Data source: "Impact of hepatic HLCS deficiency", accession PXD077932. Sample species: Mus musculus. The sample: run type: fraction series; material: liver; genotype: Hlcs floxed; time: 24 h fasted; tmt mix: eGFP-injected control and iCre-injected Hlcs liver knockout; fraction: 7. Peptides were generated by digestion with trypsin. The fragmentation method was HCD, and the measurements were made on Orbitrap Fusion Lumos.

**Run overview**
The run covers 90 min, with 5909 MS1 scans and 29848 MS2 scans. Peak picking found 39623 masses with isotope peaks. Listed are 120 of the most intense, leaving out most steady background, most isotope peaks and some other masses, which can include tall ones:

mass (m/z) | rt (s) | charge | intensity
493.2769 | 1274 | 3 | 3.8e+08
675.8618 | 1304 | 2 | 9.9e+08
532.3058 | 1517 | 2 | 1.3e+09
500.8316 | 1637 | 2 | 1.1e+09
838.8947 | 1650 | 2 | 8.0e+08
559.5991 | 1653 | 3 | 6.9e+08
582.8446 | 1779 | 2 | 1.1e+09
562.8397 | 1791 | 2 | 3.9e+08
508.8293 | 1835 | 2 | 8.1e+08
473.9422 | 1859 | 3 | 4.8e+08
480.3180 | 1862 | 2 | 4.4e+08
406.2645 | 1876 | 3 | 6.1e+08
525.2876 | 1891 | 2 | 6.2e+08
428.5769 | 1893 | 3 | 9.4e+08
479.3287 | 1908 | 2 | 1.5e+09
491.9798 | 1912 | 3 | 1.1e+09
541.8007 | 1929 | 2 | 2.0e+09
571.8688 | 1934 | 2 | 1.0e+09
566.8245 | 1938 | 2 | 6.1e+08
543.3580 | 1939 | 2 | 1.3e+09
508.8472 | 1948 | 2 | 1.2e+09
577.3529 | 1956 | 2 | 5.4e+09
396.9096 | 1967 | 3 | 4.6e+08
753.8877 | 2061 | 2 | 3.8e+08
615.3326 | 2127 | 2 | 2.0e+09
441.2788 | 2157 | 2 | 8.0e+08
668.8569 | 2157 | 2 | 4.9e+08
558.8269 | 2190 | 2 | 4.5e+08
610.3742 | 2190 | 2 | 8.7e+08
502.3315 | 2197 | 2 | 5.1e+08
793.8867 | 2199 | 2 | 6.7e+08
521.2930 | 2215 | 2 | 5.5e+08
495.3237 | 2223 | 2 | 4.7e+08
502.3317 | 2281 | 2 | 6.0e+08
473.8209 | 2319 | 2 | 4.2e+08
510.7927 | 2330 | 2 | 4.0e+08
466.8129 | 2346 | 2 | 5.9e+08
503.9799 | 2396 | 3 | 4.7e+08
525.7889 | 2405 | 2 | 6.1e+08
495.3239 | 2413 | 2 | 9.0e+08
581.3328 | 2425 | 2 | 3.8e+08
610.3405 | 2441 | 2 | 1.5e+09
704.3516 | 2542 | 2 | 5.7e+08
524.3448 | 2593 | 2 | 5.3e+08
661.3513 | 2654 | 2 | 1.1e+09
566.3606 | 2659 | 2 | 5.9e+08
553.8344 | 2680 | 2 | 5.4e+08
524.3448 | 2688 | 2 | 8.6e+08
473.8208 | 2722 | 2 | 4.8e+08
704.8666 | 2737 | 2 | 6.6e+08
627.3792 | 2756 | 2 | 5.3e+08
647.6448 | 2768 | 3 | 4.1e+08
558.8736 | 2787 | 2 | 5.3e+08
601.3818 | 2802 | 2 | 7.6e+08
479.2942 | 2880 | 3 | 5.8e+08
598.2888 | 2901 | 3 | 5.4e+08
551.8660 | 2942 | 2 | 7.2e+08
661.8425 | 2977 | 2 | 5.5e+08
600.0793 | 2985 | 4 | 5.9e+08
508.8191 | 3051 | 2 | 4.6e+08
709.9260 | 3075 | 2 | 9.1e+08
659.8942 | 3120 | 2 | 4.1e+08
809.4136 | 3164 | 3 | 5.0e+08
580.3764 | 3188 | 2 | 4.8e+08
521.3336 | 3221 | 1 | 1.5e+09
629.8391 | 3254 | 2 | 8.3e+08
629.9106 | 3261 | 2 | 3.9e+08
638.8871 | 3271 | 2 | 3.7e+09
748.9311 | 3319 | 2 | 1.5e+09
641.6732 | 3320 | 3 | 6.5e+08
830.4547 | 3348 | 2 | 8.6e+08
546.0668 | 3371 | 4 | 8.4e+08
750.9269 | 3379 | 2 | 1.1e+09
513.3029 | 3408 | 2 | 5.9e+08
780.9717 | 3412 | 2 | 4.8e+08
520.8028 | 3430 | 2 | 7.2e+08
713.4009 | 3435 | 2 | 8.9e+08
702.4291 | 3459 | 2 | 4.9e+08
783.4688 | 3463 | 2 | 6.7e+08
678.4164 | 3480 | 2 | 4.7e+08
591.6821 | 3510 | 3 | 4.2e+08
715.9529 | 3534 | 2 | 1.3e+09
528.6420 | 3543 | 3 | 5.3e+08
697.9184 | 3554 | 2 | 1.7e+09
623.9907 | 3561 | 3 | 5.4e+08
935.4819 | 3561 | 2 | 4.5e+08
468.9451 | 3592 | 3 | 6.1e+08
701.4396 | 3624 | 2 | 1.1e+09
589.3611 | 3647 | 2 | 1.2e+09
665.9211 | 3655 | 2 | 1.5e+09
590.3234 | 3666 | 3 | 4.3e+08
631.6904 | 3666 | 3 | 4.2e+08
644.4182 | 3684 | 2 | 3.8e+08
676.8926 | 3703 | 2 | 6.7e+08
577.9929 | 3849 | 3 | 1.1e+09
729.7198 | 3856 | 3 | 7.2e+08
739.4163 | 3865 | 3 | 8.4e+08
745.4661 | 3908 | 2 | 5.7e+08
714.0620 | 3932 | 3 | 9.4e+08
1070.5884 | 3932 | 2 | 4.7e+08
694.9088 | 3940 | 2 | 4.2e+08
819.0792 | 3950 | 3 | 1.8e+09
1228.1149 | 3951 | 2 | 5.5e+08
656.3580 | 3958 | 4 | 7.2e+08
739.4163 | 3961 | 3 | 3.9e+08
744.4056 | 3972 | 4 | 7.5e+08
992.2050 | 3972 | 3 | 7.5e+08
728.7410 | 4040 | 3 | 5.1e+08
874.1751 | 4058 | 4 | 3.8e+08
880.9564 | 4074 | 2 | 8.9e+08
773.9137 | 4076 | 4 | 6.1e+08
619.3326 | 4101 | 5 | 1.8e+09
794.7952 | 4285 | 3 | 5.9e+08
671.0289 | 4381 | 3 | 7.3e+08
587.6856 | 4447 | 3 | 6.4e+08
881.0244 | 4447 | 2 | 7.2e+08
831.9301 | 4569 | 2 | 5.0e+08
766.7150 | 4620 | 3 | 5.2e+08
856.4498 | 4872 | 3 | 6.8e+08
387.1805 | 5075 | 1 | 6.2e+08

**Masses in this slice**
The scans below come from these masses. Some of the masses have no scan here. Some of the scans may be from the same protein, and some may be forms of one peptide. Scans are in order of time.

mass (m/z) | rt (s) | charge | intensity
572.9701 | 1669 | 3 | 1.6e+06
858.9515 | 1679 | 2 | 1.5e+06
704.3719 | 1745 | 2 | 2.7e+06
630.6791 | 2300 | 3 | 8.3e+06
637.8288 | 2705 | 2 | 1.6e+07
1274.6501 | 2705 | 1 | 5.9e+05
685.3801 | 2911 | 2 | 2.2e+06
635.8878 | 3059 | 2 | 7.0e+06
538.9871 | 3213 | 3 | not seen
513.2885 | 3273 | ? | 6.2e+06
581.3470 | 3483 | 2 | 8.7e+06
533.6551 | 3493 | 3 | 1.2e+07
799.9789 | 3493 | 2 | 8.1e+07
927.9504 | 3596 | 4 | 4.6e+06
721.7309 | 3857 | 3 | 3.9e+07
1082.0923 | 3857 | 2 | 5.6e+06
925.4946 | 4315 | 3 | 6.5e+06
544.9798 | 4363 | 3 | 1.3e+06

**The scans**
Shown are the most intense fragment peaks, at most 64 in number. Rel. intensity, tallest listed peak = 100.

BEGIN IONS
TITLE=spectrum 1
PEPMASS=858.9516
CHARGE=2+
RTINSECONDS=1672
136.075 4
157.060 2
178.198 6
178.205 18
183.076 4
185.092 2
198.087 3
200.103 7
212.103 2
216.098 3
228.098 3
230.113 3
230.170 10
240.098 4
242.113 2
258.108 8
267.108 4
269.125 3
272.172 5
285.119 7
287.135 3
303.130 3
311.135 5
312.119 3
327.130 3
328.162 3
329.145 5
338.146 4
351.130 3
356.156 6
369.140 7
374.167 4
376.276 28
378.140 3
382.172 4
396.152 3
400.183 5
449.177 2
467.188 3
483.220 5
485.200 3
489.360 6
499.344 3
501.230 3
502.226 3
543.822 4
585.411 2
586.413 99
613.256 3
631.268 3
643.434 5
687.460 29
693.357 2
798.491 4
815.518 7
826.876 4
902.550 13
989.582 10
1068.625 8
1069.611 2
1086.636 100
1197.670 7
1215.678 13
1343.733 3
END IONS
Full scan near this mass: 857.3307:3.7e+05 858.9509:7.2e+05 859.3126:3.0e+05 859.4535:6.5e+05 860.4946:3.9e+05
Candidate: AGSSAQEPSSQTPLK(+229.16)
ID confidence: 99%
From: C-Jun-amino-terminal kinase-interacting protein 4 (Spag9, Q58A65)
Peaks accounted for:
- 376.276: y1
- 489.360: y2
- 586.413: y3
- 687.460: y4
- 815.518: y5
- 902.550: y6
- 989.582: y7
- 1086.636: y8
- 543.822: y8++
- 1215.678: y9
- 1343.733: y10
- 216.098: b3
- 303.130: b4
- 374.167: b5
- 502.226: b6
- 631.268: b7
- 798.491: y5-NH3
- 1068.625: y8-H2O
- 1069.611: y8-NH3
- 1197.670: y9-H2O
- 198.087: b3-H2O
- 285.119: b4-H2O
- 356.156: b5-H2O
- 485.200: b6-NH3
- 613.256: b7-H2O
- 185.092: PS internal
- 200.103: AQ internal
- 212.103: QT-H2O internal
- 230.113: QT internal
- 240.098: QE-H2O internal
- 258.108: QE internal
- 269.125: SAQ-H2O internal
- 287.135: SAQ internal
- 311.135: AQE-H2O internal
- 329.145: AQE internal
- 400.183: PSSQ internal
- 501.230: PSSQT internal
- 230.170: whole tag

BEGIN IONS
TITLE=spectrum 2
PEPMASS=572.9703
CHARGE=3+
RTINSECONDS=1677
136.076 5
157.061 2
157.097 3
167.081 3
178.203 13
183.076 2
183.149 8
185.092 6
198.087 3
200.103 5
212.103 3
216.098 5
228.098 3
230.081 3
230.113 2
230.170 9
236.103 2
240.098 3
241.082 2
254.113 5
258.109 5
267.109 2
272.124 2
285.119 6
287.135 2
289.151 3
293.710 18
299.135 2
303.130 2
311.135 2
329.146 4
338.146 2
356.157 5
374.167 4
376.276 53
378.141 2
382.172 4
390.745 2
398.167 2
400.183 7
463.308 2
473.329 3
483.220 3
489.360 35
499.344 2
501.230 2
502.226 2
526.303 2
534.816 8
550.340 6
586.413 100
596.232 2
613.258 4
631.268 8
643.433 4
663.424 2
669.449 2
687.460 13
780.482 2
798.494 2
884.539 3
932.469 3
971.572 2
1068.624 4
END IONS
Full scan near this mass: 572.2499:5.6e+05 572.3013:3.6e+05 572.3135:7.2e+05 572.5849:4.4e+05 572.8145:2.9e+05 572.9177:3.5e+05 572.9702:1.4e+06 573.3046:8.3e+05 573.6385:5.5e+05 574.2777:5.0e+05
Same neutral mass as scan 1, at another charge and at about the same time. Recurring here: scan 1's b4, b5, b6, b7, y1, y2, y3 and y4.
Candidate: AGSSAQEPSSQTPLK(+229.16)
ID confidence: 99%
From: C-Jun-amino-terminal kinase-interacting protein 4 (Spag9, Q58A65)
Peaks accounted for:
- 376.276: y1
- 489.360: y2
- 586.413: y3
- 293.710: y3++
- 687.460: y4
- 216.098: b3
- 303.130: b4
- 374.167: b5
- 502.226: b6
- 631.268: b7
- 669.449: y4-H2O
- 798.494: y5-NH3
- 884.539: y6-H2O
- 971.572: y7-H2O
- 1068.624: y8-H2O
- 534.816: y8-H2O++
- 198.087: b3-H2O
- 285.119: b4-H2O
- 356.157: b5-H2O
- 613.258: b7-H2O
- 157.097: PS-CO internal
- 167.081: PS-H2O internal
- 185.092: PS internal
- 200.103: AQ internal
- 212.103: QT-H2O internal
- 230.113: QT internal
- 240.098: QE-H2O internal
- 254.113: PSS-H2O internal
- 258.109: QE internal
- 272.124: PSS internal
- 287.135: SAQ internal
- 311.135: AQE-H2O internal
- 329.146: AQE internal
- 400.183: PSSQ internal
- 501.230: PSSQT internal
- 230.170: whole tag

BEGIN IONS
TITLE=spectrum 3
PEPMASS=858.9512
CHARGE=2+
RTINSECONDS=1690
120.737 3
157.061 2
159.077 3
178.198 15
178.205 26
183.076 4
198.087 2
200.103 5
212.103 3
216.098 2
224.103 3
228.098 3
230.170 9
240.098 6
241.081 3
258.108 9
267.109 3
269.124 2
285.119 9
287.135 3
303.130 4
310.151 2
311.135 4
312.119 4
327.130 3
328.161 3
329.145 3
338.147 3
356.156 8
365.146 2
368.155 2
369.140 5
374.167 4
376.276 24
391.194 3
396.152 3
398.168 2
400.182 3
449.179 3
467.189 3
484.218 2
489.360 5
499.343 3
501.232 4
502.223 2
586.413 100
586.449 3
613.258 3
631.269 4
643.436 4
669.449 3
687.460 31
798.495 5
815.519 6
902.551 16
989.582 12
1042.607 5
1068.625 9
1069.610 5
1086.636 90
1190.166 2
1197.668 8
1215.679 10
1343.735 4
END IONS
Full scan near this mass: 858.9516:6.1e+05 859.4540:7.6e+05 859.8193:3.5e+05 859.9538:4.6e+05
The same precursor as scan 1 and at about the same time. The peaks in common include that scan's y3, y4, y5, y6, y7, y8, y9 and y10.
Candidate: AGSSAQEPSSQTPLK(+229.16)
ID confidence: 99%
From: C-Jun-amino-terminal kinase-interacting protein 4 (Spag9, Q58A65)
Peaks accounted for:
- 376.276: y1
- 489.360: y2
- 586.413: y3
- 687.460: y4
- 815.519: y5
- 902.551: y6
- 989.582: y7
- 1086.636: y8
- 1215.679: y9
- 1343.735: y10
- 216.098: b3
- 303.130: b4
- 374.167: b5
- 502.223: b6
- 631.269: b7
- 669.449: y4-H2O
- 798.495: y5-NH3
- 1068.625: y8-H2O
- 1069.610: y8-NH3
- 1197.668: y9-H2O
- 198.087: b3-H2O
- 285.119: b4-H2O
- 356.156: b5-H2O
- 484.218: b6-H2O
- 613.258: b7-H2O
- 159.077: SA internal
- 200.103: AQ internal
- 240.098: QE-H2O internal
- 258.108: QE internal
- 269.124: SAQ-H2O internal
- 287.135: SAQ internal
- 311.135: AQE-H2O internal
- 329.145: AQE internal
- 400.182: PSSQ internal
- 501.232: PSSQT internal
- 230.170: whole tag

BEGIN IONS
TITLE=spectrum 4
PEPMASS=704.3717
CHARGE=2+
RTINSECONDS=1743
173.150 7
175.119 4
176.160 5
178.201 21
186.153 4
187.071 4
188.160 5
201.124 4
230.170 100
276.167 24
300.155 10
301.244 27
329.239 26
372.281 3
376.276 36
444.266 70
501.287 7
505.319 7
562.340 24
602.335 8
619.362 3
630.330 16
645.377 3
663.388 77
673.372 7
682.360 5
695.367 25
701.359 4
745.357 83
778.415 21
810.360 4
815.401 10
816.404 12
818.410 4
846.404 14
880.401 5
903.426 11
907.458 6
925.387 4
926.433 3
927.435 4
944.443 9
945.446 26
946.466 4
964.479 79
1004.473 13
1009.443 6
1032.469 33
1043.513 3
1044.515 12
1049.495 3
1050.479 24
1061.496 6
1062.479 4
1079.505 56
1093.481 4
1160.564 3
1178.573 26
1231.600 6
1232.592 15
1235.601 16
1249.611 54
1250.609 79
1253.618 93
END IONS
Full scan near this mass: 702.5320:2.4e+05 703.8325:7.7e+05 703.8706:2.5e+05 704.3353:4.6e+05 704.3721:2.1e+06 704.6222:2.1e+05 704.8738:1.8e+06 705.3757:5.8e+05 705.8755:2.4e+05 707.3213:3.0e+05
Candidate: (+229.16)-VDGEDTGEK(+229.16)
ID confidence: 99%
From: Probable leucine--tRNA ligase, mitochondrial (Lars2, Q8VDC0)
Peaks accounted for:
- 376.276: y1
- 505.319: y2
- 562.340: y3
- 663.388: y4
- 778.415: y5
- 907.458: y6
- 964.479: y7
- 1079.505: y8
- 329.239: b1
- 444.266: b2
- 501.287: b3
- 630.330: b4
- 745.357: b5
- 846.404: b6
- 903.426: b7
- 1032.469: b8
- 645.377: y4-H2O
- 946.466: y7-H2O
- 1061.496: y8-H2O
- 1062.479: y8-NH3
- 301.244: a1
- 602.335: a4
- 818.410: a6
- 1004.473: a8
- 695.367: parent-H2O++
- 187.071: GE internal
- 230.170: whole tag

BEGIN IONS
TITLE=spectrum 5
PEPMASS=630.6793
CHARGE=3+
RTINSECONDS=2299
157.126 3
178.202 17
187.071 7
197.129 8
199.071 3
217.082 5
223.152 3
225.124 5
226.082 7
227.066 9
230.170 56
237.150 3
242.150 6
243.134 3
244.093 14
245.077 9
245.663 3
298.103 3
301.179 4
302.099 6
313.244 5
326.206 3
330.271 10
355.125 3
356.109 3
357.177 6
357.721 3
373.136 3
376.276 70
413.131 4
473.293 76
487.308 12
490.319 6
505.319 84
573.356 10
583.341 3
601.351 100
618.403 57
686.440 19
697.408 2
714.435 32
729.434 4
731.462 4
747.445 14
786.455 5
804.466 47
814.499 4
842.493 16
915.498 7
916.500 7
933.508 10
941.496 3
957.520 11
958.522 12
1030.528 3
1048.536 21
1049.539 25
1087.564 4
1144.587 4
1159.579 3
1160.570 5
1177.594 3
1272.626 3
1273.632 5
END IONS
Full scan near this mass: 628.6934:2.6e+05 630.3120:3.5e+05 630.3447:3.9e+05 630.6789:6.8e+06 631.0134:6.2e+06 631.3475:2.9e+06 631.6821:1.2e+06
Candidate: no confident match

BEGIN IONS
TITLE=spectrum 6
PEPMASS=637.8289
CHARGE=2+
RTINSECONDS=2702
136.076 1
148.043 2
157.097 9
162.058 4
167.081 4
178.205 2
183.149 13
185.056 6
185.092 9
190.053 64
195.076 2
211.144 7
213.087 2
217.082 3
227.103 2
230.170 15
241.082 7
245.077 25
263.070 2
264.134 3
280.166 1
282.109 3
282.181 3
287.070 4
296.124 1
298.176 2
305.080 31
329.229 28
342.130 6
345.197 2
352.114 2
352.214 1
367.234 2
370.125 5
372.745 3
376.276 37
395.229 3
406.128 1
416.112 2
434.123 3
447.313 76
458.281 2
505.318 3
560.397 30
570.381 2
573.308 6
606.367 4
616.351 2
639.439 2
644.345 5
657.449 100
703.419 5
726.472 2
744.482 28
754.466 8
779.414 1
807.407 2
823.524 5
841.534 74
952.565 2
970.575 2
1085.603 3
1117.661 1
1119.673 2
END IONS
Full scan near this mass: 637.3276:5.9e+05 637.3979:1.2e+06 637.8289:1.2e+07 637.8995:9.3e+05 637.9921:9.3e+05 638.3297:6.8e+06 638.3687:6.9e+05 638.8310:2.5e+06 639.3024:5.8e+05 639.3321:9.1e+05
Candidate: (+42.01)-M(+15.99)DEPSPLAK(+229.16)
ID confidence: 99%
From: Acetyl-CoA carboxylase 1 (Acaca, Q5SWU9)
Peaks accounted for:
- 376.276: y1
- 447.313: y2
- 560.397: y3
- 657.449: y4
- 329.229: y4++
- 744.482: y5
- 372.745: y5++
- 841.534: y6
- 970.575: y7
- 1085.603: y8
- 190.053: b1
- 305.080: b2
- 434.123: b3
- 639.439: y4-H2O
- 726.472: y5-H2O
- 823.524: y6-H2O
- 952.565: y7-H2O
- 241.082: b2-CH4SO
- 287.070: b2-H2O
- 370.125: b3-CH4SO
- 416.112: b3-H2O
- 162.058: a1
- 406.128: a3
- 157.097: PS-CO internal
- 167.081: PS-H2O internal
- 183.149: PL-CO internal
- 185.092: PS internal
- 211.144: PL internal
- 217.082: DE-CO internal
- 227.103: EP internal
- 245.077: DE internal
- 280.166: SPL-H2O internal
- 282.181: PLA internal
- 298.176: SPL internal
- 342.130: DEP internal
- 395.229: PSPL internal
- 230.170: whole tag

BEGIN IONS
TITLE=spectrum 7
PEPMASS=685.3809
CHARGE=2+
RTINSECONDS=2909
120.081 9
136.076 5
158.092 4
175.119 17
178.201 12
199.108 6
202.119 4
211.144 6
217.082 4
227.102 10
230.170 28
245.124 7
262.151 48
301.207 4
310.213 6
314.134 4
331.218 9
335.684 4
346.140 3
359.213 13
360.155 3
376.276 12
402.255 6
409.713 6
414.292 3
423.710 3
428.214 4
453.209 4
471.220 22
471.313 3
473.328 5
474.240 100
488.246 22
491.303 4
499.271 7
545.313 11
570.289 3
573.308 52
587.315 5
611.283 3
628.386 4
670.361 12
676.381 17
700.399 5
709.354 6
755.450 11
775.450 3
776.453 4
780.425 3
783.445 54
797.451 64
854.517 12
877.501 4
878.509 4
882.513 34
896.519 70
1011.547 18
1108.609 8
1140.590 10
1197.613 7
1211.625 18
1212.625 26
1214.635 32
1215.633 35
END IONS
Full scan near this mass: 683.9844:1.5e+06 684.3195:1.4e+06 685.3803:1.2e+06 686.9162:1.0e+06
Candidate: (+229.16)-EDVPLVPESR
ID confidence: 99%
From: Rab-interacting lysosomal protein (Rilp, Q5ND29)
Peaks accounted for:
- 175.119: y1
- 262.151: y2
- 488.246: y4
- 587.315: y5
- 700.399: y6
- 797.451: y7
- 896.519: y8
- 1011.547: y9
- 359.213: b1
- 474.240: b2
- 573.308: b3
- 670.361: b4
- 783.445: b5
- 882.513: b6
- 1108.609: b8
- 158.092: y1-NH3
- 245.124: y2-NH3
- 471.220: y4-NH3
- 570.289: y5-NH3
- 780.425: y7-NH3
- 878.509: y8-H2O
- 331.218: a1
- 545.313: a3
- 755.450: a5
- 854.517: a6
- 676.381: parent-H2O++
- 199.108: PE-CO internal
- 211.144: PL internal
- 217.082: ES internal
- 227.102: PE internal
- 310.213: VPL internal
- 314.134: PES internal
- 230.170: whole tag

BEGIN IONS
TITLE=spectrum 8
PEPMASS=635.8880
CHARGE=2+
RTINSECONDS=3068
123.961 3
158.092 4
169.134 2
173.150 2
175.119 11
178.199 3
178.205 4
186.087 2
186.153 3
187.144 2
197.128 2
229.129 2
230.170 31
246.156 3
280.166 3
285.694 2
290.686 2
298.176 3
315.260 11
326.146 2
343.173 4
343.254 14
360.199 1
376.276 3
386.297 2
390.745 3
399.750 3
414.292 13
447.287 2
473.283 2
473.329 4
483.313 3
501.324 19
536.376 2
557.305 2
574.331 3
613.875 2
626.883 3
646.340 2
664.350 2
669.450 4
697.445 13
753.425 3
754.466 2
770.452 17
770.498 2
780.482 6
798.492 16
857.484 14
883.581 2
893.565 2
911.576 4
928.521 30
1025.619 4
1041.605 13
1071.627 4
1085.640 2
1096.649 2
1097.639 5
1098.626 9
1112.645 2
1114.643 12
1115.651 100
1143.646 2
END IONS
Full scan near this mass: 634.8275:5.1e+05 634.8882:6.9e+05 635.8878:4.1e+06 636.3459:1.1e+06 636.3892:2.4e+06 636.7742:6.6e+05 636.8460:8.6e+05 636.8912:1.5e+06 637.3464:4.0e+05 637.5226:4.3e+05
Candidate: (+229.16)-LASPVTLNAR
ID confidence: 99%
From: Anionic trypsin-2 (Prss2, P07146) (or a close relative)
Peaks accounted for:
- 175.119: y1
- 246.156: y2
- 360.199: y3
- 473.283: y4
- 574.331: y5
- 770.452: y7
- 857.484: y8
- 928.521: y9
- 343.254: b1
- 414.292: b2
- 501.324: b3
- 697.445: b5
- 798.492: b6
- 911.576: b7
- 1025.619: b8
- 1096.649: b9
- 158.092: y1-NH3
- 229.129: y2-NH3
- 343.173: y3-NH3
- 557.305: y5-NH3
- 753.425: y7-NH3
- 483.313: b3-H2O
- 780.482: b6-H2O
- 893.565: b7-H2O
- 315.260: a1
- 386.297: a2
- 473.329: a3
- 669.450: a5
- 770.498: a6
- 883.581: a7
- 626.883: parent-H2O++
- 169.134: PV-CO internal
- 186.087: NA internal
- 197.128: PV internal
- 280.166: PVT-H2O internal
- 298.176: PVT internal
- 230.170: whole tag

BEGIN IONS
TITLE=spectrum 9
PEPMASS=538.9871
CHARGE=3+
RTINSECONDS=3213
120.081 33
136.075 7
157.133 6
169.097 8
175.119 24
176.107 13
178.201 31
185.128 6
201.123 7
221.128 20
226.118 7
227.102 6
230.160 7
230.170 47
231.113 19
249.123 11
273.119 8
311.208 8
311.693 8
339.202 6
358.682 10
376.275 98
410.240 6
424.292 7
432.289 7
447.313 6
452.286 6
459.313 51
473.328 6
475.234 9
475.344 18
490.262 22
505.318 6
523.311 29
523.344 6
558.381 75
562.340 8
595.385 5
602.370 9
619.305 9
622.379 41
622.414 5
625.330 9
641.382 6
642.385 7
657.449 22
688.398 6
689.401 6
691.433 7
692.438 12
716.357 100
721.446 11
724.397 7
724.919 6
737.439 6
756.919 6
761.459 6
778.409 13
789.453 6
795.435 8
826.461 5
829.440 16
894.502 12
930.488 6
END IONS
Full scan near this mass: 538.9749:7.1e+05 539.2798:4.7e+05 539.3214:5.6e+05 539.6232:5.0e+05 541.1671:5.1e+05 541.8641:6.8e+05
Candidate: LGPALATGNVVVM(+15.99)K(+229.16)
ID confidence: 99%
From: Aldehyde dehydrogenase, mitochondrial (Aldh2, P47738)
Peaks accounted for:
- 376.275: y1
- 523.311: y2
- 622.379: y3
- 311.693: y3++
- 721.446: y4
- 339.202: b4
- 452.286: b5
- 795.435: b9
- 894.502: b10
- 459.313: y2-CH4SO
- 558.381: y3-CH4SO
- 657.449: y4-CH4SO
- 505.318: b6-H2O
- 778.409: b9-NH3
- 311.208: a4
- 424.292: a5
- 226.118: GPA internal
- 273.119: TGN internal
- 230.170: whole tag

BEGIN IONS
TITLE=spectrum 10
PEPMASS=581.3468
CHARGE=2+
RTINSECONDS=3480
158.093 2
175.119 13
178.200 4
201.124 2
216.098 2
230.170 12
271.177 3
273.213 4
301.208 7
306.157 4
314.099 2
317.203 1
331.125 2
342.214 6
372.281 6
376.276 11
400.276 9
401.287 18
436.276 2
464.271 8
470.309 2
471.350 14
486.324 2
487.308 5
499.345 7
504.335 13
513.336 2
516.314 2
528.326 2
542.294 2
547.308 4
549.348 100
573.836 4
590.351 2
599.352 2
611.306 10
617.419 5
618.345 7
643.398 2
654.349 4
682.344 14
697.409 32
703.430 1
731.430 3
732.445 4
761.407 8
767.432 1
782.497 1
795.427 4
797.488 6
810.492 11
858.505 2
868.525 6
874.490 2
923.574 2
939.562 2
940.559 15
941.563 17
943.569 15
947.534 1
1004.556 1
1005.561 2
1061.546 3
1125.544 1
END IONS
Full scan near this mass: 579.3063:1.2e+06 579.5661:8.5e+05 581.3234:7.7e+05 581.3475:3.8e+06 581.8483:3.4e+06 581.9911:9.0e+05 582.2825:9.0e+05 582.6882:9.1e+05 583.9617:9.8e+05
Candidate: (+229.16)-AVVM(+15.99)DLLR
ID confidence: 99%
From: Acetyl-CoA carboxylase 1 (Acaca, Q5SWU9)
Peaks accounted for:
- 175.119: y1
- 401.287: y3
- 516.314: y4
- 301.208: b1
- 400.276: b2
- 499.345: b3
- 761.407: b5
- 874.490: b6
- 158.093: y1-NH3
- 271.177: y2-NH3
- 599.352: y5-CH4SO
- 797.488: y7-CH4SO
- 697.409: b5-CH4SO
- 810.492: b6-CH4SO
- 923.574: b7-CH4SO
- 273.213: a1
- 372.281: a2
- 471.350: a3
- 549.348: parent-CH4SO++
- 230.170: whole tag
Looks chimeric with: (+229.16)-SFM(+15.99)ALSQDIQK(+229.16), charge 3, m/z 581.32; its peaks: y1 376.276, b2 464.271, y2 504.335, b3 611.306, y3 617.419, b4 682.344, y4 732.445, b5 795.427, y6 947.534, b8 1125.544

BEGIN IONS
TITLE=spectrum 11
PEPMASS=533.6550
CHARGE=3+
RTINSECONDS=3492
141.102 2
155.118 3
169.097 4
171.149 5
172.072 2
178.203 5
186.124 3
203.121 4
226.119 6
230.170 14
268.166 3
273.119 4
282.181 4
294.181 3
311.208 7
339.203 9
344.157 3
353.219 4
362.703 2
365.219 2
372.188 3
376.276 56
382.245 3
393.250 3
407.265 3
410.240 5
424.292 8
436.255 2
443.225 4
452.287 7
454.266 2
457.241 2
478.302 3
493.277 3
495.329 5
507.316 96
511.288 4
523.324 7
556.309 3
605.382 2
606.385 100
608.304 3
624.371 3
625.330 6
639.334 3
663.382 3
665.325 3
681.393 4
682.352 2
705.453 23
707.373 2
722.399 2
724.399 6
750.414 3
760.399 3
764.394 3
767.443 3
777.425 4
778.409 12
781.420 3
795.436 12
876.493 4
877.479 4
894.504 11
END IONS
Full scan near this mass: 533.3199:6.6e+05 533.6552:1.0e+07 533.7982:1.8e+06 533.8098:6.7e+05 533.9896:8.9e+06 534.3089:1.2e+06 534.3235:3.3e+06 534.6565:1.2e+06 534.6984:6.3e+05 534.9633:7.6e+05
Against scan 9, this peptide measures about 16.00 Da lighter. Shared peaks include scan 9's b4, b5, b9, b10 and y1. Shifted by that mass: scan 9's y2 to 507.316, y3 to 606.385, y4 to 705.453.
Candidate: LGPALATGNVVVMK(+229.16)
ID confidence: 99%
From: Aldehyde dehydrogenase, mitochondrial (Aldh2, P47738)
Peaks accounted for:
- 376.276: y1
- 507.316: y2
- 606.385: y3
- 705.453: y4
- 268.166: b3
- 339.203: b4
- 452.287: b5
- 523.324: b6
- 624.371: b7
- 681.393: b8
- 795.436: b9
- 894.504: b10
- 663.382: b8-H2O
- 777.425: b9-H2O
- 778.409: b9-NH3
- 876.493: b10-H2O
- 877.479: b10-NH3
- 311.208: a4
- 424.292: a5
- 495.329: a6
- 767.443: a9
- 141.102: PA-CO internal
- 169.097: PA internal
- 172.072: GN internal
- 226.119: GPA internal
- 273.119: TGN internal
- 282.181: PAL internal
- 344.157: ATGN internal
- 353.219: PALA internal
- 372.188: TGNV internal
- 454.266: PALAT internal
- 511.288: PALATG internal
- 230.170: whole tag

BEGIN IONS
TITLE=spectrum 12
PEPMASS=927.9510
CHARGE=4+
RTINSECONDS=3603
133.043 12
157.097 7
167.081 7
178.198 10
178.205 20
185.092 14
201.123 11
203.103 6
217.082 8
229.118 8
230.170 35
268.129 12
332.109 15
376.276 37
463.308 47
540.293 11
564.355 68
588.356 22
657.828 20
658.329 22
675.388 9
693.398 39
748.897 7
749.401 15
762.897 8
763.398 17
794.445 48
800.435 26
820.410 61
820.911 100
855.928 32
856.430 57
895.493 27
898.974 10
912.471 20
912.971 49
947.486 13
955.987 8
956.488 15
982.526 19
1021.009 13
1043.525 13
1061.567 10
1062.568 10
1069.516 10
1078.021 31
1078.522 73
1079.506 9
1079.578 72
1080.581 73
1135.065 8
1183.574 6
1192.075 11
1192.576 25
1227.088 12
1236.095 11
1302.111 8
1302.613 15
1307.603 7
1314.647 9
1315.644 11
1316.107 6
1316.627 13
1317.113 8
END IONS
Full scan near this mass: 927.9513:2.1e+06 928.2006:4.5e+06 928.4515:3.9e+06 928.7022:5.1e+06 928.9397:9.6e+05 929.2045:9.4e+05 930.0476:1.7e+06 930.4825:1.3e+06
Candidate: TEK(+229.16)PDQDRDPIDALSEDLDSC(+57.02)PSTTETSK(+229.16)
ID confidence: 99%
From: Calpastatin (Cast, P51125)
Peaks accounted for:
- 376.276: y1
- 463.308: y2
- 564.355: y3
- 693.398: y4
- 794.445: y5
- 895.493: y6
- 982.526: y7
- 1079.578: y8
- 540.293: y8++
- 588.356: b3
- 800.435: b5
- 1043.525: b7
- 1314.647: b9
- 657.828: b9++
- 762.897: b11++
- 820.410: b12++
- 855.928: b13++
- 912.471: b14++
- 955.987: b15++
- 1078.021: b17++
- 1192.075: b19++
- 675.388: y4-H2O
- 1061.567: y8-H2O
- 1069.516: b17-NH3++
- 1183.574: b19-NH3++
- 1227.088: b20-NH3++
- 203.103: a2
- 157.097: PS-CO internal
- 167.081: PS-H2O internal
- 185.092: PS internal
- 201.123: LS internal
- 217.082: SE internal
- 229.118: ID internal
- 332.109: SED internal
- 133.043: imm(C(cam))
- 230.170: whole tag
- 658.329: b9++ isotope
- 820.911: b12++ isotope
- 856.430: b13++ isotope
- 956.488: b15++ isotope
- 1062.568: y8-H2O isotope
- 1078.522: b17++ isotope
- 1080.581: y8 isotope
- 1192.576: b19++ isotope
- 1315.644: b9 isotope

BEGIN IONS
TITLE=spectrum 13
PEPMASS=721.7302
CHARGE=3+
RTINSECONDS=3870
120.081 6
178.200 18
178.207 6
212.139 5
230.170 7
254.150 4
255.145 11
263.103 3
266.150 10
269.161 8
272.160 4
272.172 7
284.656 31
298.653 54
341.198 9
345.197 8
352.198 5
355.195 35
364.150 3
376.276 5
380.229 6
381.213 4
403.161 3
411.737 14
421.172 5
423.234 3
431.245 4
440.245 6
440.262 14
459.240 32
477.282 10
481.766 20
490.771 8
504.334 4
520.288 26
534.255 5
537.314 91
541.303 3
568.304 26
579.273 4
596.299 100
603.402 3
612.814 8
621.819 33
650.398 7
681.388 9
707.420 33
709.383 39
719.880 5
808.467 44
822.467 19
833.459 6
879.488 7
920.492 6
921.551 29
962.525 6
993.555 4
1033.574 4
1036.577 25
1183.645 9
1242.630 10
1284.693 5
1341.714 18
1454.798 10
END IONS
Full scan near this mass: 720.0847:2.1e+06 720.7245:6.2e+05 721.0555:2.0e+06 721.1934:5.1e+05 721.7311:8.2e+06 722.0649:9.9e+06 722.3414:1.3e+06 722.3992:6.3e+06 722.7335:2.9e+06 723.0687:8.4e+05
Candidate: (+229.16)-DNHLLGTFDLTGIPPAPR
ID confidence: 99%
From: Endoplasmic reticulum chaperone BiP (Hspa5, P20029)
Peaks accounted for:
- 272.172: y2
- 440.262: y4
- 537.314: y5
- 269.161: y5++
- 650.398: y6
- 707.420: y7
- 808.467: y8
- 921.551: y9
- 1036.577: y10
- 1183.645: y11
- 1284.693: y12
- 1341.714: y13
- 1454.798: y14
- 345.197: b1
- 459.240: b2
- 596.299: b3
- 298.653: b3++
- 709.383: b4
- 355.195: b4++
- 822.467: b5
- 411.737: b5++
- 879.488: b6
- 440.245: b6++
- 490.771: b7++
- 1242.630: b9
- 621.819: b9++
- 255.145: y2-NH3
- 423.234: y4-NH3
- 520.288: y5-NH3
- 579.273: b3-NH3
- 962.525: b7-H2O
- 481.766: b7-H2O++
- 612.814: b9-H2O++
- 719.880: b11-H2O++
- 431.245: a2
- 568.304: a3
- 681.388: a4
- 254.150: LGT-H2O internal
- 263.103: FD internal
- 266.150: PPA internal
- 272.160: LGT internal
- 364.150: TFD internal
- 421.172: GTFD internal
- 120.081: imm(F)
- 230.170: whole tag

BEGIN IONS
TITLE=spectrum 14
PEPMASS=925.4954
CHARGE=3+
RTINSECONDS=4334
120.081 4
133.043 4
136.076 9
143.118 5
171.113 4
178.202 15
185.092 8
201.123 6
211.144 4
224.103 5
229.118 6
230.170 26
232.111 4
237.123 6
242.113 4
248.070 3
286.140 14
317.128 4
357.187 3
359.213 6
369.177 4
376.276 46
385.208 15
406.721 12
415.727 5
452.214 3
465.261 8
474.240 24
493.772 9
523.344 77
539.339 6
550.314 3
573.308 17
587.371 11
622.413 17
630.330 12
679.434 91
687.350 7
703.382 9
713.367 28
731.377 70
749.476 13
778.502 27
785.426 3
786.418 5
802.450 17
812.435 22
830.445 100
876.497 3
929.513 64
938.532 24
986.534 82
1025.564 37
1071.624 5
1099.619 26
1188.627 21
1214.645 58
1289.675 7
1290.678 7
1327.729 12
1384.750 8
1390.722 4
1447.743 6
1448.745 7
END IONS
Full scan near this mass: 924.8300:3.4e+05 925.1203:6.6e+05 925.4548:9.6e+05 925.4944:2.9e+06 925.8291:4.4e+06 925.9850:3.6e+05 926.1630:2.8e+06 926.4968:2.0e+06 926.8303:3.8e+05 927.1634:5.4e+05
Candidate: (+229.16)-EDVGTVVGIDLGTTYSC(+57.02)VGVFK(+229.16)
ID confidence: 99%
From: Endoplasmic reticulum chaperone BiP (Hspa5, P20029)
Peaks accounted for:
- 376.276: y1
- 523.344: y2
- 622.413: y3
- 679.434: y4
- 778.502: y5
- 938.532: y6
- 1025.564: y7
- 1188.627: y8
- 1289.675: y9
- 1390.722: y10
- 1447.743: y11
- 359.213: b1
- 474.240: b2
- 573.308: b3
- 630.330: b4
- 731.377: b5
- 830.445: b6
- 929.513: b7
- 986.534: b8
- 1099.619: b9
- 1214.645: b10
- 1327.729: b11
- 1384.750: b12
- 687.350: y10-NH3++
- 713.367: b5-H2O
- 812.435: b6-H2O
- 703.382: a5
- 802.450: a6
- 1071.624: a9
- 143.118: GI-CO internal
- 171.113: GI internal
- 201.123: TV internal
- 229.118: ID internal
- 248.070: SC(+57.02) internal
- 286.140: GID internal
- 317.128: C(+57.02)VG internal
- 385.208: VGID internal
- 120.081: imm(F)
- 133.043: imm(C(cam))
- 136.076: imm(Y)
- 230.170: whole tag
- 1290.678: y9 isotope
- 1448.745: y11 isotope

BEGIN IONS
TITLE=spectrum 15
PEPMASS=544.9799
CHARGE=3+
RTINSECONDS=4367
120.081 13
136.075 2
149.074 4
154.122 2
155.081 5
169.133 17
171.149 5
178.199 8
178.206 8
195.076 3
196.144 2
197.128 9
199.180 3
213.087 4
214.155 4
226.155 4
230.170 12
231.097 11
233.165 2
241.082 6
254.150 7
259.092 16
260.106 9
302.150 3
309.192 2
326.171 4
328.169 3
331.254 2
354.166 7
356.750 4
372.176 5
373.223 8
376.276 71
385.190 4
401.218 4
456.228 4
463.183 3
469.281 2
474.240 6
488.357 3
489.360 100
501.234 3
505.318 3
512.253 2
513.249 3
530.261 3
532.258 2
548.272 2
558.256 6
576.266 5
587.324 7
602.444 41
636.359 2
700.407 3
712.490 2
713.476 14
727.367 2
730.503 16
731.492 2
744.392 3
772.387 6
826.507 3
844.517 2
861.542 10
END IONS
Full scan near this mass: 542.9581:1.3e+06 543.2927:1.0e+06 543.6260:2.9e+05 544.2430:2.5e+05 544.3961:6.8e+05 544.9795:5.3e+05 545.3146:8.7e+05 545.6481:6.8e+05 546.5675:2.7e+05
Candidate: EEIFGPVMQILK(+229.16)
ID confidence: 99%
From: Aldehyde dehydrogenase, mitochondrial (Aldh2, P47738)
Peaks accounted for:
- 376.276: y1
- 489.360: y2
- 602.444: y3
- 730.503: y4
- 861.542: y5
- 259.092: b2
- 372.176: b3
- 576.266: b5
- 772.387: b7
- 712.490: y4-H2O
- 713.476: y4-NH3
- 844.517: y5-NH3
- 241.082: b2-H2O
- 354.166: b3-H2O
- 501.234: b4-H2O
- 558.256: b5-H2O
- 231.097: a2
- 548.272: a5
- 744.392: a7
- 155.081: GP internal
- 169.133: PV-CO internal
- 197.128: PV internal
- 254.150: GPV internal
- 260.106: MQ internal
- 302.150: FGP internal
- 328.169: PVM internal
- 385.190: GPVM internal
- 401.218: FGPV internal
- 456.228: PVMQ internal
- 120.081: imm(F)
- 230.170: whole tag

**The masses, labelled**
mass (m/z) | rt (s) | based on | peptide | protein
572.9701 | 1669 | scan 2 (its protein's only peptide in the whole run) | AGSSAQEPSSQTPLK(+229.16) | Spag9 (rests on one peptide)
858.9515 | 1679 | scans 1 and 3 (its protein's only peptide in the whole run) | AGSSAQEPSSQTPLK(+229.16) | Spag9 (rests on one peptide)
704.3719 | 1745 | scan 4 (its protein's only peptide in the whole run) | (+229.16)-VDGEDTGEK(+229.16) | Lars2 (rests on one peptide)
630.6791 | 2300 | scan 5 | not assigned | -
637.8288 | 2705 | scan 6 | (+42.01)-M(+15.99)DEPSPLAK(+229.16) | Acaca
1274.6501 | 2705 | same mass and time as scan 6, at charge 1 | (+42.01)-M(+15.99)DEPSPLAK(+229.16) | Acaca
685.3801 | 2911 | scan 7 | (+229.16)-EDVPLVPESR | Rilp
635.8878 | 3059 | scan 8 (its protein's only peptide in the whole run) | (+229.16)-LASPVTLNAR | Prss2 (or a close relative) (rests on one peptide)
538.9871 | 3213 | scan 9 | LGPALATGNVVVM(+15.99)K(+229.16) | Aldh2
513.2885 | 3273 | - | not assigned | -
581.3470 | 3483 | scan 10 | (+229.16)-AVVM(+15.99)DLLR | Acaca
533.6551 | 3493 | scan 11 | LGPALATGNVVVMK(+229.16) | Aldh2
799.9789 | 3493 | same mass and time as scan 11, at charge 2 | LGPALATGNVVVMK(+229.16) | Aldh2
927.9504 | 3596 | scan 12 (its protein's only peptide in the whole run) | TEK(+229.16)PDQDRDPIDALSEDLDSC(+57.02)PSTTETSK(+229.16) | Cast (rests on one peptide)
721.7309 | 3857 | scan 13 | (+229.16)-DNHLLGTFDLTGIPPAPR | Hspa5
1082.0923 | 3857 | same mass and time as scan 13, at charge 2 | (+229.16)-DNHLLGTFDLTGIPPAPR | Hspa5
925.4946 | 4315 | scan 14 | (+229.16)-EDVGTVVGIDLGTTYSC(+57.02)VGVFK(+229.16) | Hspa5
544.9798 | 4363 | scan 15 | EEIFGPVMQILK(+229.16) | Aldh2

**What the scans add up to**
- Scans 6 and 10: 2 peptides of Acetyl-CoA carboxylase 1 (Acaca, Q5SWU9). These scans cover residues 1-9 and 984-991 of its 2345 residues.
- Scans 9, 11 and 15: 2 peptides of Aldehyde dehydrogenase, mitochondrial (Aldh2, P47738). These scans cover residues 198-211 and 417-428 of its 519 residues.
- Scans 13 and 14: 2 peptides of Endoplasmic reticulum chaperone BiP (Hspa5, P20029). These scans cover residues 26-47 and 476-493 of its 655 residues.